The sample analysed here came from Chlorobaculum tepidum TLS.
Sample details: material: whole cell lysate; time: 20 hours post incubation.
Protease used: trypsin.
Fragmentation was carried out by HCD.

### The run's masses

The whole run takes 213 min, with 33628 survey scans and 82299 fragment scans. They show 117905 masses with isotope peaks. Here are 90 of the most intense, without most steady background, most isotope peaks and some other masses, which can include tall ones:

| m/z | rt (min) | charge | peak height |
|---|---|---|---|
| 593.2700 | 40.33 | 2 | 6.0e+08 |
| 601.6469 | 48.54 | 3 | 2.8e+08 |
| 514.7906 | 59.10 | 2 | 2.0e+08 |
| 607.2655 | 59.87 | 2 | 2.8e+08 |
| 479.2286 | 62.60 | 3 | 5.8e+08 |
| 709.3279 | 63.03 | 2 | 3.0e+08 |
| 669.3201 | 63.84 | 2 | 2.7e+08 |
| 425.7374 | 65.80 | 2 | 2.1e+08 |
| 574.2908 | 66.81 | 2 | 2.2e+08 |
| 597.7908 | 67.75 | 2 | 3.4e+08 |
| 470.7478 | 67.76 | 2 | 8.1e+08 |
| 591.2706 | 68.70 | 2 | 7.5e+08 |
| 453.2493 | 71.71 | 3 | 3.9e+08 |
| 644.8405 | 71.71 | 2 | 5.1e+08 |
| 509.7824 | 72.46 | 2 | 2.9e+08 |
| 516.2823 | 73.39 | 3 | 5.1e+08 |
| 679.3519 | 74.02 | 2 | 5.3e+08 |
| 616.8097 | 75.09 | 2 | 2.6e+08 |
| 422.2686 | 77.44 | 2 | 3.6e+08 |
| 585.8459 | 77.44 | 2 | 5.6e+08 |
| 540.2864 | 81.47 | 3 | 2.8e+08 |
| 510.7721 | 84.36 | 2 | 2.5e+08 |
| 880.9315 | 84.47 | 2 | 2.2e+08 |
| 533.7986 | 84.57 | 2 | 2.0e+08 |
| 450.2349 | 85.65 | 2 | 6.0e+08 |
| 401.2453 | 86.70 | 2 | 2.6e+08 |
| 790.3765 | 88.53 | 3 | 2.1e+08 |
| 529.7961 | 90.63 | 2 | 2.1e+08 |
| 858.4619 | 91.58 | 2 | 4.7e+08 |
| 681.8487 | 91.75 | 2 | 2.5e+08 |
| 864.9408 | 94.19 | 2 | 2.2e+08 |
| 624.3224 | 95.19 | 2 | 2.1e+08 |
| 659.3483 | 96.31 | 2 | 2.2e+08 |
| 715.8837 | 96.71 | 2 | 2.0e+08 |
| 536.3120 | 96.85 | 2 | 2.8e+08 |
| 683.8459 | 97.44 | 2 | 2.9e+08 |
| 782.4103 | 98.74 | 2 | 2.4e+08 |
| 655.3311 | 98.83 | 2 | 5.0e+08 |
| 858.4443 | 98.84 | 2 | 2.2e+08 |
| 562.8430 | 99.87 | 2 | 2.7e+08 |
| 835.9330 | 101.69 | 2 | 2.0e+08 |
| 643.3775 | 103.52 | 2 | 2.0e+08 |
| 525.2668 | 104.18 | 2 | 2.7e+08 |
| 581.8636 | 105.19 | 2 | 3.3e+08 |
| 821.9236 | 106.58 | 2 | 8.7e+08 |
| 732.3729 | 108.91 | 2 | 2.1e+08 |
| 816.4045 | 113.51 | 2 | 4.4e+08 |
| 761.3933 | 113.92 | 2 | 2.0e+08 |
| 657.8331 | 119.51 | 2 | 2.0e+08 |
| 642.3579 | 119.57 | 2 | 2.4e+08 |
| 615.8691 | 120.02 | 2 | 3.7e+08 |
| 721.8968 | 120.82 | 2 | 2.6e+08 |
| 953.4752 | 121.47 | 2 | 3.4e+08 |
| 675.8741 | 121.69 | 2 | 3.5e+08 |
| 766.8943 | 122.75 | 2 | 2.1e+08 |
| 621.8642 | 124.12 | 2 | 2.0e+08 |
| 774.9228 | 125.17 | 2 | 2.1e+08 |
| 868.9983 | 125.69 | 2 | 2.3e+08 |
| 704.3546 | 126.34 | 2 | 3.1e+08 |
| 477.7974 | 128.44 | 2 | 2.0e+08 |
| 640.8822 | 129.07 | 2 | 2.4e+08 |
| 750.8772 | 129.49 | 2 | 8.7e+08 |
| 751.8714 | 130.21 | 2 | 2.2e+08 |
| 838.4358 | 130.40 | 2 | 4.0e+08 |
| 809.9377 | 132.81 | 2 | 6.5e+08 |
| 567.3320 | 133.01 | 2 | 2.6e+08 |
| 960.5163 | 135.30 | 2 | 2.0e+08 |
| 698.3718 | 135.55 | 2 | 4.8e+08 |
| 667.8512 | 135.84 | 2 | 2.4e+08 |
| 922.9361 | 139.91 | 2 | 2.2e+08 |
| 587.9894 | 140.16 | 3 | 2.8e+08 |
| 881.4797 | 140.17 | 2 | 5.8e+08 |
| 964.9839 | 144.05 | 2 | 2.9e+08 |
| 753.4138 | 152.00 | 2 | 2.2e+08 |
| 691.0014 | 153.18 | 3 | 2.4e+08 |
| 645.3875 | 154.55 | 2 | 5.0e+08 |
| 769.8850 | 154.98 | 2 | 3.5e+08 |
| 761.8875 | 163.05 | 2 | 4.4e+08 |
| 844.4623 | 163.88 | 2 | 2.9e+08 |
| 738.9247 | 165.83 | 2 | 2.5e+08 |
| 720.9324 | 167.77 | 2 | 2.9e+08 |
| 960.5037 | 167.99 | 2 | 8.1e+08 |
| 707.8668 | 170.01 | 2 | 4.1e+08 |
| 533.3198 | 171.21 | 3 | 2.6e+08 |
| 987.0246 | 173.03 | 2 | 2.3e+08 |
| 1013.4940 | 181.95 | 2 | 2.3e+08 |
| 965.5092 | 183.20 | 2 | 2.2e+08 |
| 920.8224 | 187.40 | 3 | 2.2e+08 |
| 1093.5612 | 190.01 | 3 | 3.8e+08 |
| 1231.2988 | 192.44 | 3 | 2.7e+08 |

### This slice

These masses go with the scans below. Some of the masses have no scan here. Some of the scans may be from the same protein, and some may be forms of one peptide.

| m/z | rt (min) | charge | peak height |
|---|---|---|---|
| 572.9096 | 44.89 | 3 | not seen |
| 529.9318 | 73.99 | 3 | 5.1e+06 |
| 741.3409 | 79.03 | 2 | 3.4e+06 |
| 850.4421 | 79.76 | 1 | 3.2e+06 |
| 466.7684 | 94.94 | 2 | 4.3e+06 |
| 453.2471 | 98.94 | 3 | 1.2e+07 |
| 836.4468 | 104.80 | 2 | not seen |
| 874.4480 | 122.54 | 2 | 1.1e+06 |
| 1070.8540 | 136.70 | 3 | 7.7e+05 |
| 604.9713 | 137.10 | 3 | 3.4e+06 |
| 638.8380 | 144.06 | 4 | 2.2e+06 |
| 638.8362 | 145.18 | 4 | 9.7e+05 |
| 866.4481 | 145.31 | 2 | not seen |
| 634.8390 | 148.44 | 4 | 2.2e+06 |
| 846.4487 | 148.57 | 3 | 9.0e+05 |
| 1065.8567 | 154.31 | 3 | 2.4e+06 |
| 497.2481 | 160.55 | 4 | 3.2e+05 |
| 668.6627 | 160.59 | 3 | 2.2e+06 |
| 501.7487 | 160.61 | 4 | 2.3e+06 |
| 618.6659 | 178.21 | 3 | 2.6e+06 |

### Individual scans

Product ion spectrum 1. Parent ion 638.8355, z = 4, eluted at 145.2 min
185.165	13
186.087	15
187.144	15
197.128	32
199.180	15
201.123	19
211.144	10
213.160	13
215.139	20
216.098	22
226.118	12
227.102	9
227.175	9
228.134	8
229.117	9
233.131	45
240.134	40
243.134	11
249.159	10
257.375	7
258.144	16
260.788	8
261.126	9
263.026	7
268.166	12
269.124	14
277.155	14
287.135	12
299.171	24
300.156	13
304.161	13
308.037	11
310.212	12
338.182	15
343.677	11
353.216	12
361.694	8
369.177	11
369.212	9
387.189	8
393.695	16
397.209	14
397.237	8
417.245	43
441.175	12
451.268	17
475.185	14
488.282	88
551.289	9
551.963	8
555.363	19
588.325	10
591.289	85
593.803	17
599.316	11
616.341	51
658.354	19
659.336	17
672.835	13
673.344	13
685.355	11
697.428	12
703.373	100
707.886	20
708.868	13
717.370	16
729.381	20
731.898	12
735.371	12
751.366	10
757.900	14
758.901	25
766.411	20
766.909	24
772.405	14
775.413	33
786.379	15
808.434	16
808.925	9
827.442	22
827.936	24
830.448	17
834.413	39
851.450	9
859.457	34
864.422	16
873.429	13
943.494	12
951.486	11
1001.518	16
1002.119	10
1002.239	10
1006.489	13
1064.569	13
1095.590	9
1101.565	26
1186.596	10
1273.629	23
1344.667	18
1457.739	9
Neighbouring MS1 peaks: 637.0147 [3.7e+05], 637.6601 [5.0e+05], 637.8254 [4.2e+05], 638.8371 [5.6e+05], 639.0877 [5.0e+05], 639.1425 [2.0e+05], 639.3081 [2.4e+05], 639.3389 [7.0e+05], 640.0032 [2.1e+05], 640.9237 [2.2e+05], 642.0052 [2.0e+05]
Peak annotations: 338.182 = y2 | 451.268 = y3 | 588.325 = y4 | 717.370 = y5 | 830.448 = y6 | 1001.518 = y8 | 1186.596 = y11 | 593.803 = y11++ | 1273.629 = y12 | 1344.667 = y13 | 672.835 = y13++ | 1457.739 = y14 | 729.381 = y14++ | 827.442 = y16++ | 551.963 = y16+++ | 261.126 = b2 | 786.379 = b7 | 393.695 = b7++ | 1095.590 = b10 | 197.128 = b2-CH4SO | 703.373 = b14-H2O++ | 731.898 = b15-H2O++ | 233.131 = a2 | 851.450 = precursor+++ | 186.087 = internal GGA | 216.098 = internal ASG | 310.212 = internal IPV
Likeliest peptide: M[+15.9949]ISTTVHIPVIASGGAGNLEHLYR
Assignment confidence: 99%
Protein: Imidazole glycerol phosphate synthase subunit HisF (hisF, Q8KCB0)
Apparently also in the isolation window: EKEVLINVLAHTDSPAMSQALER [z=4] - 258.144 = b2 | 304.161 = y2 | 387.189 = b3 | 417.245 = y3 | 488.282 = y4 | 616.341 = y5 | 834.413 = y7

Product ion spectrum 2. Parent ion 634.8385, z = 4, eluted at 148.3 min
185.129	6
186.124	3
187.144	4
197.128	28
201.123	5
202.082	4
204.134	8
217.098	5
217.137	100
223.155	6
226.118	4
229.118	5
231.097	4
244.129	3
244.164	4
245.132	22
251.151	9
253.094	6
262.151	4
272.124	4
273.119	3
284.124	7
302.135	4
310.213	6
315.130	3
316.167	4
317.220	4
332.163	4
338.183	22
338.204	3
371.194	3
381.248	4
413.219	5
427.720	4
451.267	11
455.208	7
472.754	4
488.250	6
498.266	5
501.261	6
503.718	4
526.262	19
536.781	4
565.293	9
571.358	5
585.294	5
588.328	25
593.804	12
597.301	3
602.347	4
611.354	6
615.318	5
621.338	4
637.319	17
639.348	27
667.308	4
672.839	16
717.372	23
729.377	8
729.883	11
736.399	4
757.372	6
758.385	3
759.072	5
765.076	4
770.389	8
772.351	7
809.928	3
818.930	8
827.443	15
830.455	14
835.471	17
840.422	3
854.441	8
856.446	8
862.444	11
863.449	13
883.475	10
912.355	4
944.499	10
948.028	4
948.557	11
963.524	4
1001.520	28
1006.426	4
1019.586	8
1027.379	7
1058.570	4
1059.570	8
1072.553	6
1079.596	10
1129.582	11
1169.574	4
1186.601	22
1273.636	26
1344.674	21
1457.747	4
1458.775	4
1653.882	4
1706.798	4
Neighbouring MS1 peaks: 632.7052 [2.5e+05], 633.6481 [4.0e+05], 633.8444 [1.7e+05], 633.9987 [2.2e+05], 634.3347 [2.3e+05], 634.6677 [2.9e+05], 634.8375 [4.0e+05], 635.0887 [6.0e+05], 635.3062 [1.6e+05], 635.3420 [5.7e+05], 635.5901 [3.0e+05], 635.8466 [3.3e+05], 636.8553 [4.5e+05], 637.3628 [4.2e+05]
Relative to scan 1, the neutral mass is about 15.99 Da lighter. Shared peaks include scan 1's y11, y11++, y12, y13, y13++, y14, y14++ and y16++. Shifted by that mass: that scan's b2 to 245.132, b7 to 770.389, b10 to 1079.596.
Peak annotations: 338.183 = y2 | 451.267 = y3 | 588.328 = y4 | 717.372 = y5 | 830.455 = y6 | 944.499 = y7 | 472.754 = y7++ | 1001.520 = y8 | 501.261 = y8++ | 1072.553 = y9 | 536.781 = y9++ | 1129.582 = y10 | 565.293 = y10++ | 1186.601 = y11 | 593.804 = y11++ | 1273.636 = y12 | 637.319 = y12++ | 1344.674 = y13 | 672.839 = y13++ | 1457.747 = y14 | 729.377 = y14++ | 1653.882 = y16 | 827.443 = y16++ | 245.132 = b2 | 332.163 = b3 | 770.389 = b7 | 883.475 = b8 | 1079.596 = b10 | 1169.574 = y11-NH3 | 585.294 = y11-NH3++ | 818.930 = y16-NH3++ | 615.318 = b6-H2O | 217.137 = a2 | 185.129 = internal IA | 197.128 = internal PV | 201.123 = internal IS | 202.082 = internal SGG | 223.155 = internal HI-CO | 251.151 = internal HI | 273.119 = internal ASGG | 310.213 = internal IPV | 381.248 = internal PVIA | 729.883 = y14++ iso1
Likeliest peptide: MISTTVHIPVIASGGAGNLEHLYR
Assignment confidence: 99%
Protein: Imidazole glycerol phosphate synthase subunit HisF (hisF, Q8KCB0)

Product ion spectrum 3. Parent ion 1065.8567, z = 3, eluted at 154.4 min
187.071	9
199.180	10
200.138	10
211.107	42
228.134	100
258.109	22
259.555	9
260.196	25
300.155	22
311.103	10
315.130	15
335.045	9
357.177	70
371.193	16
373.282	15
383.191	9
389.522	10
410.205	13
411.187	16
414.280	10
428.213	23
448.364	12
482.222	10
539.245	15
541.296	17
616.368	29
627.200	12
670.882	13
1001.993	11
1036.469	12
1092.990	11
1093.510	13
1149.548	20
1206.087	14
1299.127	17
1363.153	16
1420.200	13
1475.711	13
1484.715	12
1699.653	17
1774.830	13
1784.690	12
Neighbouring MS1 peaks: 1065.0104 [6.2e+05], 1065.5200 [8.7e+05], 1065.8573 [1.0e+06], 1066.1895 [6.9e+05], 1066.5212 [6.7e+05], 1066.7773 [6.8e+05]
Peak annotations: 260.196 = y2 | 373.282 = y3 | 616.368 = y5 | 1036.469 = y18++ | 1149.548 = y20++ | 1206.087 = y21++ | 1299.127 = y23++ | 1363.153 = y25++ | 228.134 = b2 | 357.177 = b3 | 1475.711 = y27-NH3++ | 211.107 = b2-NH3 | 200.138 = a2 | 187.071 = internal GE | 258.109 = internal QE | 300.155 = internal ELG | 315.130 = internal QEG | 371.193 = internal QEL | 428.213 = internal QELG
Likeliest peptide: VQELGAGEILLTSMDRDGTQEGYDNEILK with an M+1 precursor
Assignment confidence: 90%
Protein: Imidazole glycerol phosphate synthase subunit HisF (hisF, Q8KCB0)

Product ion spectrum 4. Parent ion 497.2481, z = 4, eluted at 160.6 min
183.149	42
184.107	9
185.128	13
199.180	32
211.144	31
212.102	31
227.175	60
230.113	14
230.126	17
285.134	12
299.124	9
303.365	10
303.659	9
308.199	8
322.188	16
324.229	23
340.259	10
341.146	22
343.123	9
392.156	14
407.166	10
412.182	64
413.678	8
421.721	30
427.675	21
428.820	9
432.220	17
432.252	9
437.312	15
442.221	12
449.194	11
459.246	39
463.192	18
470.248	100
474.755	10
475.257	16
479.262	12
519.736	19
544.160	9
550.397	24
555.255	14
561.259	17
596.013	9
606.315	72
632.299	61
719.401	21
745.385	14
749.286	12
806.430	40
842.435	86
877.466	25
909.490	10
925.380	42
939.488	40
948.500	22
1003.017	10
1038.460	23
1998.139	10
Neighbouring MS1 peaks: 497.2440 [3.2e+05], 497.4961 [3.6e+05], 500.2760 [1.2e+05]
Peak annotations: 322.188 = y2 | 459.246 = y3 | 230.126 = y3++ | 606.315 = y4 | 303.659 = y4++ | 719.401 = y5 | 806.430 = y6 | 877.466 = y7 | 948.500 = y8 | 474.755 = y8++ | 299.124 = b6++ | 392.156 = b8++ | 427.675 = b9++ | 925.380 = b10 | 463.192 = b10++ | 1038.460 = b11 | 519.736 = b11++ | 555.255 = b12++ | 442.221 = y3-NH3 | 212.102 = internal AAS-H2O | 230.113 = internal AAS
Likeliest peptide: GFTD[-18.0106]GHADAALAASIFHFR
Assignment confidence: 40%
Lower-ranked matches: GFT[-18.0106]DGHADAALAASIFHFR, probability 35%; GFTDGHAD[-18.0106]AALAASIFHFR, probability 10%
Protein: Imidazole glycerol phosphate synthase subunit HisF (hisF, Q8KCB0)

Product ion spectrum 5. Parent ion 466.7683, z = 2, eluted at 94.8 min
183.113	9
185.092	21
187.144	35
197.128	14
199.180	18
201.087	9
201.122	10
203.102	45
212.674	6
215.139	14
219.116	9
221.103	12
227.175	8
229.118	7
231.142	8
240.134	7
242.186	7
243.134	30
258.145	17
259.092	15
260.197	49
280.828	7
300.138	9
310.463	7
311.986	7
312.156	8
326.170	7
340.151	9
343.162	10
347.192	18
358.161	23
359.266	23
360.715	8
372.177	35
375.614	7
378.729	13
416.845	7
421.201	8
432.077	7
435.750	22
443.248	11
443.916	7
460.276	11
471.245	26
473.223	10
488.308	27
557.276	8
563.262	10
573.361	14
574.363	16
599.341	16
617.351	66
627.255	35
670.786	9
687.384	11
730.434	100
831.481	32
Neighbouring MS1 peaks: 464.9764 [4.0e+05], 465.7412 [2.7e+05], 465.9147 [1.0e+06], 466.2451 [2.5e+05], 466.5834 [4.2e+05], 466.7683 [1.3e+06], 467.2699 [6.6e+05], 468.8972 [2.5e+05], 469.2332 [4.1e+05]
Peak annotations: 260.197 = y2 | 359.266 = y3 | 488.308 = y4 | 617.351 = y5 | 730.434 = y6 | 831.481 = y7 | 203.102 = b2 | 242.186 = y2-H2O | 599.341 = y5-H2O | 185.092 = b2-H2O | 340.151 = internal EEV-H2O | 358.161 = internal EEV | 372.177 = internal LEE | 471.245 = internal LEEV | 473.223 = internal TLEE
Likeliest peptide: TTLEEVLK
Assignment confidence: 99%
Protein: Imidazole glycerol phosphate synthase subunit HisF (hisF, Q8KCB0)
Apparently also in the isolation window: M[+15.9949]HLDNPVILAEK [z=3] - 347.192 = y3 | 460.276 = y4 | 573.361 = y5 | 627.255 = b5

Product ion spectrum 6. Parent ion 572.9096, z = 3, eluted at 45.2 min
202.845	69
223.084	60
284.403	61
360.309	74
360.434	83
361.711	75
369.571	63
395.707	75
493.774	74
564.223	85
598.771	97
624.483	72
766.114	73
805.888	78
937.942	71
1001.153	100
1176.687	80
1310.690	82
Peak annotations: nothing assigned
Likeliest peptide: not identified

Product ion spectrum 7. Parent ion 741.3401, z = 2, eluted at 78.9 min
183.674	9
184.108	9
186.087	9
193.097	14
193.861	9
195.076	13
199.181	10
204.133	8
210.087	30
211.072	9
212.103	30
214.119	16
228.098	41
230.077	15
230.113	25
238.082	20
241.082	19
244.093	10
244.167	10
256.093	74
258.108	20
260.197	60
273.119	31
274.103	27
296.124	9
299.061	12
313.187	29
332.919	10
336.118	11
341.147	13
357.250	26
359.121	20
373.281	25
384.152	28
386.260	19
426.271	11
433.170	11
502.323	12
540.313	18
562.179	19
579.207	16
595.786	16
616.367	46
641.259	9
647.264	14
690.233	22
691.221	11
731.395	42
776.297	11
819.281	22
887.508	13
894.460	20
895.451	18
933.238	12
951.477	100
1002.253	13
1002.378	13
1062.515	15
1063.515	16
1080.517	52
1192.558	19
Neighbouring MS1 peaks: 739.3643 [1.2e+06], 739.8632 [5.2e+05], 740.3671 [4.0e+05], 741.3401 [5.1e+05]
Peak annotations: 260.197 = y2 | 373.281 = y3 | 502.323 = y4 | 616.367 = y5 | 731.395 = y6 | 894.460 = y7 | 951.477 = y8 | 1080.517 = y9 | 274.103 = b3 | 1062.515 = y9-H2O | 595.786 = y10-H2O++ | 256.093 = b3-H2O | 384.152 = b4-H2O | 212.103 = internal TQ-H2O | 230.077 = internal DN | 230.113 = internal TQ | 244.093 = internal NE | 258.108 = internal QE | 336.118 = internal GYD | 359.121 = internal DNE | 1063.515 = y9-H2O iso1
Likeliest peptide: DGTQEGYDNEILK
Assignment confidence: 99%
Protein: Imidazole glycerol phosphate synthase subunit HisF (hisF, Q8KCB0)

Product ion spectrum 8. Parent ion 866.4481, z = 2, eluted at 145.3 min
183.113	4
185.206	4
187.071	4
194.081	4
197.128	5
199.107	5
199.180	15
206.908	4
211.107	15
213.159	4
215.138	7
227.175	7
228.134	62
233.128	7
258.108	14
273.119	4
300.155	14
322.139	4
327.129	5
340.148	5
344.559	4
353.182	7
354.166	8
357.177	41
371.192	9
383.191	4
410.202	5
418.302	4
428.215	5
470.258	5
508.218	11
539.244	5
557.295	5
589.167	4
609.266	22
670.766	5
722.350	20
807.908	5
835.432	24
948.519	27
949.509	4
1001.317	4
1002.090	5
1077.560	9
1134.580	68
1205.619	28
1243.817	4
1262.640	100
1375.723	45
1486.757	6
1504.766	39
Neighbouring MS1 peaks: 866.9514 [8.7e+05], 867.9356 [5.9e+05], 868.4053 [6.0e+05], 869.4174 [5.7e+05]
Peak annotations: 508.218 = y4 | 609.266 = y5 | 722.350 = y6 | 835.432 = y7 | 948.519 = y8 | 1077.560 = y9 | 1134.580 = y10 | 1205.619 = y11 | 1262.640 = y12 | 1375.723 = y13 | 1504.766 = y14 | 228.134 = b2 | 357.177 = b3 | 470.258 = b4 | 273.119 = y2-NH3 | 1486.757 = y14-H2O | 807.908 = y15-H2O++ | 211.107 = b2-NH3 | 340.148 = b3-NH3 | 187.071 = internal GE | 197.128 = internal LT-H2O | 199.180 = internal IL-CO | 215.138 = internal LT | 227.175 = internal IL | 258.108 = internal QE | 300.155 = internal ELG | 353.182 = internal QEL-H2O | 371.192 = internal QEL | 428.215 = internal QELG
Likeliest peptide: VQELGAGEILLTSMDR
Assignment confidence: 99%
Protein: Imidazole glycerol phosphate synthase subunit HisF (hisF, Q8KCB0)

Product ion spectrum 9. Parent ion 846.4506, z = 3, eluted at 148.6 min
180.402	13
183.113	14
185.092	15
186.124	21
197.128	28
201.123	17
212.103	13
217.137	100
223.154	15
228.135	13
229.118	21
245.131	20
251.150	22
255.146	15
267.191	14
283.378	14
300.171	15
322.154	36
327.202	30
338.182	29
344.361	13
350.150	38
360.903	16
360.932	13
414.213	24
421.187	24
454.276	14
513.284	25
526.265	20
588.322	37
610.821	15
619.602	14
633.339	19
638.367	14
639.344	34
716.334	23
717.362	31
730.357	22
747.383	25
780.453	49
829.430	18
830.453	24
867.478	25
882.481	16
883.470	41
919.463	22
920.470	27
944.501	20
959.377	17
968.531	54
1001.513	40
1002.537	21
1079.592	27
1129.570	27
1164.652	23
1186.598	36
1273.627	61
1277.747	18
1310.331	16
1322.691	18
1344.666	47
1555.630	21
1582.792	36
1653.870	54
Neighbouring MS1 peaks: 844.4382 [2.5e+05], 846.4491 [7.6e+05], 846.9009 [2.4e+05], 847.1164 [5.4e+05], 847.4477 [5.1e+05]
Peak annotations: 338.182 = y2 | 588.322 = y4 | 717.362 = y5 | 830.453 = y6 | 944.501 = y7 | 1001.513 = y8 | 1129.570 = y10 | 1186.598 = y11 | 1273.627 = y12 | 1344.666 = y13 | 1653.870 = y16 | 245.131 = b2 | 883.470 = b8 | 1079.592 = b10 | 217.137 = a2 | 414.213 = internal HLY
Likeliest peptide: MISTTVHIPVIASGGAGNLEHLYR with an M+1 precursor
Assignment confidence: 99%
Protein: Imidazole glycerol phosphate synthase subunit HisF (hisF, Q8KCB0)

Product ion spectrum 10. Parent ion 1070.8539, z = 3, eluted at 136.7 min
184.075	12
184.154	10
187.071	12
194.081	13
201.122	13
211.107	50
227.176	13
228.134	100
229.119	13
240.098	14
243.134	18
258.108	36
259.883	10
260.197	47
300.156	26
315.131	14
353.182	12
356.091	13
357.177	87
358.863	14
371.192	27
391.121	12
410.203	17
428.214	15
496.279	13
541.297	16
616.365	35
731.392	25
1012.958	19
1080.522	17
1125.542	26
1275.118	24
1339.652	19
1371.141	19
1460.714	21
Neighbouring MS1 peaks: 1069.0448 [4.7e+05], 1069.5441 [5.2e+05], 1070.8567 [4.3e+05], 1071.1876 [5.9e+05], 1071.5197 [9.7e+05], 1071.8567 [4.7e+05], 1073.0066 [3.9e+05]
Compared with scan 7, this peptide measures about 1728.87 Da heavier. The peaks in common include that scan's y2, y5, y6 and y9.
Peak annotations: 260.197 = y2 | 616.365 = y5 | 731.392 = y6 | 1080.522 = y9 | 1371.141 = y25++ | 228.134 = b2 | 357.177 = b3 | 211.107 = b2-NH3 | 187.071 = internal GE | 227.176 = internal IL | 240.098 = internal QE-H2O | 243.134 = internal EL | 258.108 = internal QE | 300.156 = internal ELG | 315.131 = internal QEG | 353.182 = internal QEL-H2O | 371.192 = internal QEL | 428.214 = internal QELG
Likeliest peptide: VQELGAGEILLTSM[+15.9949]DRDGTQEGYDNEILK
Assignment confidence: 90%
Protein: Imidazole glycerol phosphate synthase subunit HisF (hisF, Q8KCB0)

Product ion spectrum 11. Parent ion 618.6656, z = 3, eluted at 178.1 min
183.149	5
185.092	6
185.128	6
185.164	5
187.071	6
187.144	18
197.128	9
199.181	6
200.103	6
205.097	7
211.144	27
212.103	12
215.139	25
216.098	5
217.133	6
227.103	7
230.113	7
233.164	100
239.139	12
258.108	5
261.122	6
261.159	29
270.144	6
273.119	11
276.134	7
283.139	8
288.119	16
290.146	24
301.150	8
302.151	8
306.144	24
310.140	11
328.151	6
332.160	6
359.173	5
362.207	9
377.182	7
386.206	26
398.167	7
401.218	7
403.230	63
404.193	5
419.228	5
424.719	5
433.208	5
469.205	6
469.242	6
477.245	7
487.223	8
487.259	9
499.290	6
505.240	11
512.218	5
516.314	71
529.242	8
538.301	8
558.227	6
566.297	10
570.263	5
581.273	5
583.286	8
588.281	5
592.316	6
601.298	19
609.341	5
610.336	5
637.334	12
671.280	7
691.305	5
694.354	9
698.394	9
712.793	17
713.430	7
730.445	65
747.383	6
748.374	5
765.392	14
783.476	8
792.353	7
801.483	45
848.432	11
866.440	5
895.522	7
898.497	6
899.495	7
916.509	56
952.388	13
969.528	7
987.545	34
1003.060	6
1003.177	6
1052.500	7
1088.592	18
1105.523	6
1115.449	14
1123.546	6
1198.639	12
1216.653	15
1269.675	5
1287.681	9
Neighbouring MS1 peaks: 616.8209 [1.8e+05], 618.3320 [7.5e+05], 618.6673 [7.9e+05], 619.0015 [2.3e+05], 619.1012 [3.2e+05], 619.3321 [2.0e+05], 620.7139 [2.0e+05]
Peak annotations: nothing assigned
Likeliest peptide: no peptide assigned

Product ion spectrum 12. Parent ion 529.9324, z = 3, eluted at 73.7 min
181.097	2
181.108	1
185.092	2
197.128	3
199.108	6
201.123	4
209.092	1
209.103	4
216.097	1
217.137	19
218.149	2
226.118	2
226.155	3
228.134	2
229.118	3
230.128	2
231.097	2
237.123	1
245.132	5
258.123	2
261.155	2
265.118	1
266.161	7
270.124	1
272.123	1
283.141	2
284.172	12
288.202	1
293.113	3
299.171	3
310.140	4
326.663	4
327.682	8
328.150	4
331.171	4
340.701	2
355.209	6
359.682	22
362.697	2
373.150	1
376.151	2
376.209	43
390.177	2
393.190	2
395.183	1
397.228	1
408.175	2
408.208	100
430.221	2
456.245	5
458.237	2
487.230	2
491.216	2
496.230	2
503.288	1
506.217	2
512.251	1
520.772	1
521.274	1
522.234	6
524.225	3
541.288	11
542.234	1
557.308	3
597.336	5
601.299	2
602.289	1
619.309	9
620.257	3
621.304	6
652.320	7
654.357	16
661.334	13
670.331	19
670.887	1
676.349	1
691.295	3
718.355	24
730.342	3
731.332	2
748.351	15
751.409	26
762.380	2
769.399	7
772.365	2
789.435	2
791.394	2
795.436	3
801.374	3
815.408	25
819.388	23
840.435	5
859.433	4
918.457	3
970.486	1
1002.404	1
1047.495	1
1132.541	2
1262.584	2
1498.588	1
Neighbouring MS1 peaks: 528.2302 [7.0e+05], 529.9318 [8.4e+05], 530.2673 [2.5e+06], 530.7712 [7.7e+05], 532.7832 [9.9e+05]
Peak annotations: 284.172 = y2 | 355.209 = y3 | 541.288 = y4 | 670.331 = y5 | 769.399 = y6 | 840.435 = y7 | 1132.541 = y9 | 730.342 = y12++ | 487.230 = y12+++ | 226.155 = b2 | 456.245 = b4 | 619.309 = b5 | 748.351 = b6 | 819.388 = b7 | 918.457 = b8 | 1047.495 = b9 | 266.161 = y2-H2O | 652.320 = y5-H2O | 326.663 = y5-H2O++ | 601.299 = b5-H2O | 731.332 = b6-NH3 | 801.374 = b7-H2O | 791.394 = a7 | 310.140 = internal PTE-H2O | 328.150 = internal PTE | 395.183 = internal WAH | 491.216 = internal PTEY | 524.225 = internal EWAH | 620.257 = internal PTEYE | 691.295 = internal PTEYEA
Likeliest peptide: KPTEYEAVEWAHK
Assignment confidence: 99%
Protein: Imidazole glycerol phosphate synthase subunit HisF (hisF, Q8KCB0)
Apparently also in the isolation window: IMPPVEAM[+15.9949]R [z=2] - 245.132 = b2 | 393.190 = y3 | 522.234 = y4 | 621.304 = y5 | 718.355 = y6 | 815.408 = y7

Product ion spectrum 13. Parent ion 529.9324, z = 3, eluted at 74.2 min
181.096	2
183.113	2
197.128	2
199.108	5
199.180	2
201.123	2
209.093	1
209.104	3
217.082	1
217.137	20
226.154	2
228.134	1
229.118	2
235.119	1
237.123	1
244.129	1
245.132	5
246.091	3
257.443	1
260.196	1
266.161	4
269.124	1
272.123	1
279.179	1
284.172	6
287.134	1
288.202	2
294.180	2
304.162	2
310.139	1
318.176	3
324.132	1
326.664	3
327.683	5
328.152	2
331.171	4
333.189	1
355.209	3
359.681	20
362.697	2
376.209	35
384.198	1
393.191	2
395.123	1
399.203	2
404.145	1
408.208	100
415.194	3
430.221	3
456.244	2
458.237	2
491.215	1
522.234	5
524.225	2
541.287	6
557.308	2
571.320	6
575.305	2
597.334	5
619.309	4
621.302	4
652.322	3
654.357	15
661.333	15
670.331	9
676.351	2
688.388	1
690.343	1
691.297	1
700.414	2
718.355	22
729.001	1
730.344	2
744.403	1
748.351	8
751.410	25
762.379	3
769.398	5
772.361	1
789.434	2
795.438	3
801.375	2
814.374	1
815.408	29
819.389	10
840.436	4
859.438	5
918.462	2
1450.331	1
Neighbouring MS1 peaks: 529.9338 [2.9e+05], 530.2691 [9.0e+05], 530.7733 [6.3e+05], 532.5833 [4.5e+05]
The same precursor as scan 12. Recurring here: scan 12's b8, y2, y3, y4, y5, y6, y7 and y12++.
Peak annotations: 284.172 = y2 | 355.209 = y3 | 541.287 = y4 | 670.331 = y5 | 769.398 = y6 | 840.436 = y7 | 730.344 = y12++ | 226.154 = b2 | 456.244 = b4 | 619.309 = b5 | 748.351 = b6 | 819.389 = b7 | 918.462 = b8 | 266.161 = y2-H2O | 652.322 = y5-H2O | 326.664 = y5-H2O++ | 801.375 = b7-H2O
Likeliest peptide: KPTEYEAVEWAHK
Assignment confidence: 90%
Protein: Imidazole glycerol phosphate synthase subunit HisF (hisF, Q8KCB0)
Apparently also in the isolation window: IMPPVEAM[+15.9949]R [z=2] - 245.132 = b2 | 393.191 = y3 | 522.234 = y4 | 621.302 = y5 | 718.355 = y6 | 815.408 = y7

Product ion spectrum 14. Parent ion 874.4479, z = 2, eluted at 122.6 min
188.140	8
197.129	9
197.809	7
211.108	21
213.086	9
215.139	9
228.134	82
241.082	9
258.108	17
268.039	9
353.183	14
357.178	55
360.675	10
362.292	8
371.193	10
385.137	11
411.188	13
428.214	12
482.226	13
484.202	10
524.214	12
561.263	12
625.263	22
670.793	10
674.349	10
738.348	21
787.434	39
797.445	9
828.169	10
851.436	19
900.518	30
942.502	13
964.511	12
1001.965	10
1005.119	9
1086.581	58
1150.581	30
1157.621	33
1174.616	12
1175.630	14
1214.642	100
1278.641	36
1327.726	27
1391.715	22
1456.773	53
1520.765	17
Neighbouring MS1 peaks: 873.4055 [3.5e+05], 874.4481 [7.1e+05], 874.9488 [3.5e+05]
Against scan 8, the neutral mass is about 16.00 Da heavier. Shared peaks include scan 8's b2 and b3. Moved by the same mass: that scan's y4 to 524.214, y5 to 625.263, y6 to 738.348, y7 to 851.436, y8 to 964.511.
Peak annotations: 524.214 = y4 | 625.263 = y5 | 738.348 = y6 | 851.436 = y7 | 964.511 = y8 | 1150.581 = y10 | 1278.641 = y12 | 1391.715 = y13 | 1520.765 = y14 | 228.134 = b2 | 357.178 = b3 | 561.263 = y5-CH4SO | 674.349 = y6-CH4SO | 787.434 = y7-CH4SO | 900.518 = y8-CH4SO | 1086.581 = y10-CH4SO | 1157.621 = y11-CH4SO | 1214.642 = y12-CH4SO | 1327.726 = y13-CH4SO | 1456.773 = y14-CH4SO | 211.108 = b2-NH3 | 258.108 = internal AGE | 353.183 = internal QEL-H2O | 371.193 = internal QEL | 428.214 = internal QELG
Likeliest peptide: VQELGAGEILLTSM[+15.9949]DR
Assignment confidence: 99%
Protein: Imidazole glycerol phosphate synthase subunit HisF (hisF, Q8KCB0)

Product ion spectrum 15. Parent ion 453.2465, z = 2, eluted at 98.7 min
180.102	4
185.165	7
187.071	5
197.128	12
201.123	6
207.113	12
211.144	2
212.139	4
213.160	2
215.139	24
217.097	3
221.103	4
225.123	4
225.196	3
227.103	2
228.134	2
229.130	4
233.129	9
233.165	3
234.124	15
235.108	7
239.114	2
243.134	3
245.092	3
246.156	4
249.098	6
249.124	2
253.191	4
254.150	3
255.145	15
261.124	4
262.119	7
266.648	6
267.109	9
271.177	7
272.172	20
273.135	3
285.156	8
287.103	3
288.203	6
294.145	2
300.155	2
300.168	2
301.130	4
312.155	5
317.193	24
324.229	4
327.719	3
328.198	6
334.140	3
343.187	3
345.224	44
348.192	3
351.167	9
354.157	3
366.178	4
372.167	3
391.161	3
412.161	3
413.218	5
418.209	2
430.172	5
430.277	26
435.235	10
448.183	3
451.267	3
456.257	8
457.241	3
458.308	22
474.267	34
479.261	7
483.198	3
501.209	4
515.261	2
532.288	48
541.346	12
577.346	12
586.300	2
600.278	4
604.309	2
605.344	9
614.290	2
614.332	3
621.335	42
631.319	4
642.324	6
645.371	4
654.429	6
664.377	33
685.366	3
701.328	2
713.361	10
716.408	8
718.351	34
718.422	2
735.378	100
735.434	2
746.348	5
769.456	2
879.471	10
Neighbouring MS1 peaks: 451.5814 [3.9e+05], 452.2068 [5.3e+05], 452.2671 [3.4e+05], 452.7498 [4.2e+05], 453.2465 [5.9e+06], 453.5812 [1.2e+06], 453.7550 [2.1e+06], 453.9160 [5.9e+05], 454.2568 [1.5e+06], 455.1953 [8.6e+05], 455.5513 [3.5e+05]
Peak annotations: 288.203 = y2 | 345.224 = y3 | 474.267 = y4 | 621.335 = y5 | 735.378 = y6 | 285.156 = b3 | 271.177 = y2-NH3 | 328.198 = y3-NH3 | 456.257 = y4-H2O | 457.241 = y4-NH3 | 604.309 = y5-NH3 | 718.351 = y6-NH3 | 600.278 = b6-H2O | 713.361 = b7-H2O | 300.155 = internal EGL | 334.140 = internal FEG | 391.161 = internal NFE | 448.183 = internal NFEG
Likeliest peptide: GINFEGLR
Assignment confidence: 99%
Protein: Imidazole glycerol phosphate synthase subunit HisF (hisF, Q8KCB0)
Apparently also in the isolation window: ELSFIAAR [z=2] - 243.134 = b2 | 246.156 = y2 | 317.193 = y3 | 430.277 = y4 | 577.346 = y5 | 664.377 = y6

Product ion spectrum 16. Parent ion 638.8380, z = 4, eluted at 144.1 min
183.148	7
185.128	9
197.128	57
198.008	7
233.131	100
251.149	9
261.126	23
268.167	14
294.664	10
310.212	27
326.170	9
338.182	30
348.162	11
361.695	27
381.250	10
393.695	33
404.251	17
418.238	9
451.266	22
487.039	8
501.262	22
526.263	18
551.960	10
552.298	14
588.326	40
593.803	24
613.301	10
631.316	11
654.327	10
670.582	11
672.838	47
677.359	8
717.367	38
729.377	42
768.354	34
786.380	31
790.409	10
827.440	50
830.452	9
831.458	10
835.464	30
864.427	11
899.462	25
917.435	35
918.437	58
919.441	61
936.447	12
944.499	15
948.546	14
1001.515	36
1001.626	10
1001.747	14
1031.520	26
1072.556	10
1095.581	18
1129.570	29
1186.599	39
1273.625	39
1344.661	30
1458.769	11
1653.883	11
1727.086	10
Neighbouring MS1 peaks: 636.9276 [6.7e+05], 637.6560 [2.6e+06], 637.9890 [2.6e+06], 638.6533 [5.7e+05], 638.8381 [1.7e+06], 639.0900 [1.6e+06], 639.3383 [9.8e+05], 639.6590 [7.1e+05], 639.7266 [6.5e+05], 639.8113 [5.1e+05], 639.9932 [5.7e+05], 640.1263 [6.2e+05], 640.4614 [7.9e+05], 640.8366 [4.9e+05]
The same precursor as scan 1. Shared peaks include that scan's y11, y11++, y12, y13, y13++, y14++, y16++ and y16+++.
Peak annotations: 338.182 = y2 | 451.266 = y3 | 588.326 = y4 | 294.664 = y4++ | 717.367 = y5 | 830.452 = y6 | 944.499 = y7 | 1001.515 = y8 | 501.262 = y8++ | 1072.556 = y9 | 1129.570 = y10 | 1186.599 = y11 | 593.803 = y11++ | 1273.625 = y12 | 1344.661 = y13 | 672.838 = y13++ | 729.377 = y14++ | 1653.883 = y16 | 827.440 = y16++ | 551.960 = y16+++ | 261.126 = b2 | 348.162 = b3 | 786.380 = b7 | 393.695 = b7++ | 899.462 = b8 | 1095.581 = b10 | 197.128 = b2-CH4SO | 631.316 = b6-H2O | 835.464 = b8-CH4SO | 233.131 = a2 | 185.128 = internal IA | 251.149 = internal HI | 310.212 = internal IPV | 381.250 = internal PVIA | 552.298 = y16+++ iso1 | 831.458 = y6 iso1
Likeliest peptide: M[+15.9949]ISTTVHIPVIASGGAGNLEHLYR
Assignment confidence: 99%
Protein: Imidazole glycerol phosphate synthase subunit HisF (hisF, Q8KCB0)

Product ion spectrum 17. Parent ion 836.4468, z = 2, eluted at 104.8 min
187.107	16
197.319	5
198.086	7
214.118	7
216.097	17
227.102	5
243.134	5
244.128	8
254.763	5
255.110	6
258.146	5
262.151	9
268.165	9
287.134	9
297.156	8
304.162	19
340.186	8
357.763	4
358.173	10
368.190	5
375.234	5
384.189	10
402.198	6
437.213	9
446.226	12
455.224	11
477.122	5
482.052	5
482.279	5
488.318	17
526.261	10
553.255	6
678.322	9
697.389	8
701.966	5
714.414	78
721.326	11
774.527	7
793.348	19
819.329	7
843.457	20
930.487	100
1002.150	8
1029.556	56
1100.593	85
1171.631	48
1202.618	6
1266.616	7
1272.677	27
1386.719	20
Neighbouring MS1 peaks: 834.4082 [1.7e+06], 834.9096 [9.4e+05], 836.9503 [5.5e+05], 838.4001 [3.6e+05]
Peak annotations: 262.151 = y2 | 375.234 = y3 | 488.318 = y4 | 714.414 = y6 | 843.457 = y7 | 930.487 = y8 | 1029.556 = y9 | 1100.593 = y10 | 1171.631 = y11 | 1272.677 = y12 | 1386.719 = y13 | 187.107 = b2 | 697.389 = y6-NH3 | 268.165 = b3-H2O | 198.086 = internal NT-H2O | 214.118 = internal VN | 216.097 = internal NT | 227.102 = internal EP | 243.134 = internal EL | 244.128 = internal TAA | 258.146 = internal AVS | 287.134 = internal NTA | 340.186 = internal PEL | 358.173 = internal NTAA | 402.198 = internal SVNT
Likeliest peptide: VSVNTAAVSEPELISR
Assignment confidence: 99%
Protein: Imidazole glycerol phosphate synthase subunit HisF (hisF, Q8KCB0)

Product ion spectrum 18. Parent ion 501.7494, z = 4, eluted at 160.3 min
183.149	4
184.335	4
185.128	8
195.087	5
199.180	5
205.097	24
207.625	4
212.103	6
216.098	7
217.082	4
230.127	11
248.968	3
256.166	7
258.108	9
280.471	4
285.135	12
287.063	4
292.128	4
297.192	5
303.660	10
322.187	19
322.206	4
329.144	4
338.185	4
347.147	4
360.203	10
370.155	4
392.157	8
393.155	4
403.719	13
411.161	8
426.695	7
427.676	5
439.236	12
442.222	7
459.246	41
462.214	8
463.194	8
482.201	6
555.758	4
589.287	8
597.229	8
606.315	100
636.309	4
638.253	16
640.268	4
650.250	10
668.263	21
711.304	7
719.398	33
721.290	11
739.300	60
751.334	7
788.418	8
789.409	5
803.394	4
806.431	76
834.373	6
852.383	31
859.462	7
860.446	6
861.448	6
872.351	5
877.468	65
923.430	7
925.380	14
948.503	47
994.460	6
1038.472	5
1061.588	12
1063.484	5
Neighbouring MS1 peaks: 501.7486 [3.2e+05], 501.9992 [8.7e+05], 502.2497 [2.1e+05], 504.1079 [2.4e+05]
Peak annotations: 322.187 = y2 | 459.246 = y3 | 230.127 = y3++ | 606.315 = y4 | 303.660 = y4++ | 719.398 = y5 | 360.203 = y5++ | 806.431 = y6 | 403.719 = y6++ | 877.468 = y7 | 439.236 = y7++ | 948.503 = y8 | 1061.588 = y9 | 205.097 = b2 | 872.351 = b9 | 442.222 = y3-NH3 | 589.287 = y4-NH3 | 788.418 = y6-H2O | 789.409 = y6-NH3 | 859.462 = y7-H2O | 860.446 = y7-NH3 | 392.157 = b8-H2O++ | 427.676 = b9-H2O++ | 925.380 = b10-H2O | 463.194 = b10-H2O++ | 1038.472 = b11-H2O | 185.128 = internal AL | 195.087 = internal GH | 217.082 = internal TD | 256.166 = internal AAL | 258.108 = internal ADA | 285.135 = internal FH | 329.144 = internal ADAA | 411.161 = internal TDGH | 861.448 = y7-NH3 iso1
Likeliest peptide: GFTDGHADAALAASIFHFR
Assignment confidence: 99%
Protein: Imidazole glycerol phosphate synthase subunit HisF (hisF, Q8KCB0)

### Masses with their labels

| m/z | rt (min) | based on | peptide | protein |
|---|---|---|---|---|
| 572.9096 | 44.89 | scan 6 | unassigned | - |
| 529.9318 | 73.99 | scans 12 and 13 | KPTEYEAVEWAHK | hisF |
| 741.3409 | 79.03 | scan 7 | DGTQEGYDNEILK | hisF |
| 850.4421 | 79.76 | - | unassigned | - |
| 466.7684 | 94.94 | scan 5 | TTLEEVLK | hisF |
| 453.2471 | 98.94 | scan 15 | GINFEGLR | hisF |
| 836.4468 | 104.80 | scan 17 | VSVNTAAVSEPELISR | hisF |
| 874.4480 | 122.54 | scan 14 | VQELGAGEILLTSM[+15.9949]DR | hisF |
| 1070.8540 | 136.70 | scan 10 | VQELGAGEILLTSM[+15.9949]DRDGTQEGYDNEILK | hisF |
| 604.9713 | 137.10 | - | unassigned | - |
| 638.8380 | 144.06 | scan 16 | M[+15.9949]ISTTVHIPVIASGGAGNLEHLYR | hisF |
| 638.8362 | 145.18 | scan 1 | M[+15.9949]ISTTVHIPVIASGGAGNLEHLYR | hisF |
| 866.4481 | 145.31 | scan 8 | VQELGAGEILLTSMDR | hisF |
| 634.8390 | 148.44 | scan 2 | MISTTVHIPVIASGGAGNLEHLYR | hisF |
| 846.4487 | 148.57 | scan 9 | MISTTVHIPVIASGGAGNLEHLYR with an M+1 precursor | hisF |
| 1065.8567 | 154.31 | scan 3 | VQELGAGEILLTSMDRDGTQEGYDNEILK with an M+1 precursor | hisF |
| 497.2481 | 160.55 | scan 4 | GFTD[-18.0106]GHADAALAASIFHFR (site uncertain) | hisF |
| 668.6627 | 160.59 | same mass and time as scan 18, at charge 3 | GFTDGHADAALAASIFHFR | hisF |
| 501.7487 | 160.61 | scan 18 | GFTDGHADAALAASIFHFR | hisF |
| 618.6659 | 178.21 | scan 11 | unassigned | - |

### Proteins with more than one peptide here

- Scans 1, 2, 3, 4, 5, 7, 8, 9, 10, 12, 13, 14, 15, 16, 17 and 18: 9 peptides of Imidazole glycerol phosphate synthase subunit HisF (hisF, Q8KCB0). These scans cover residues 20-27, 61-68, 100-115 and 147-231 of its 251 residues.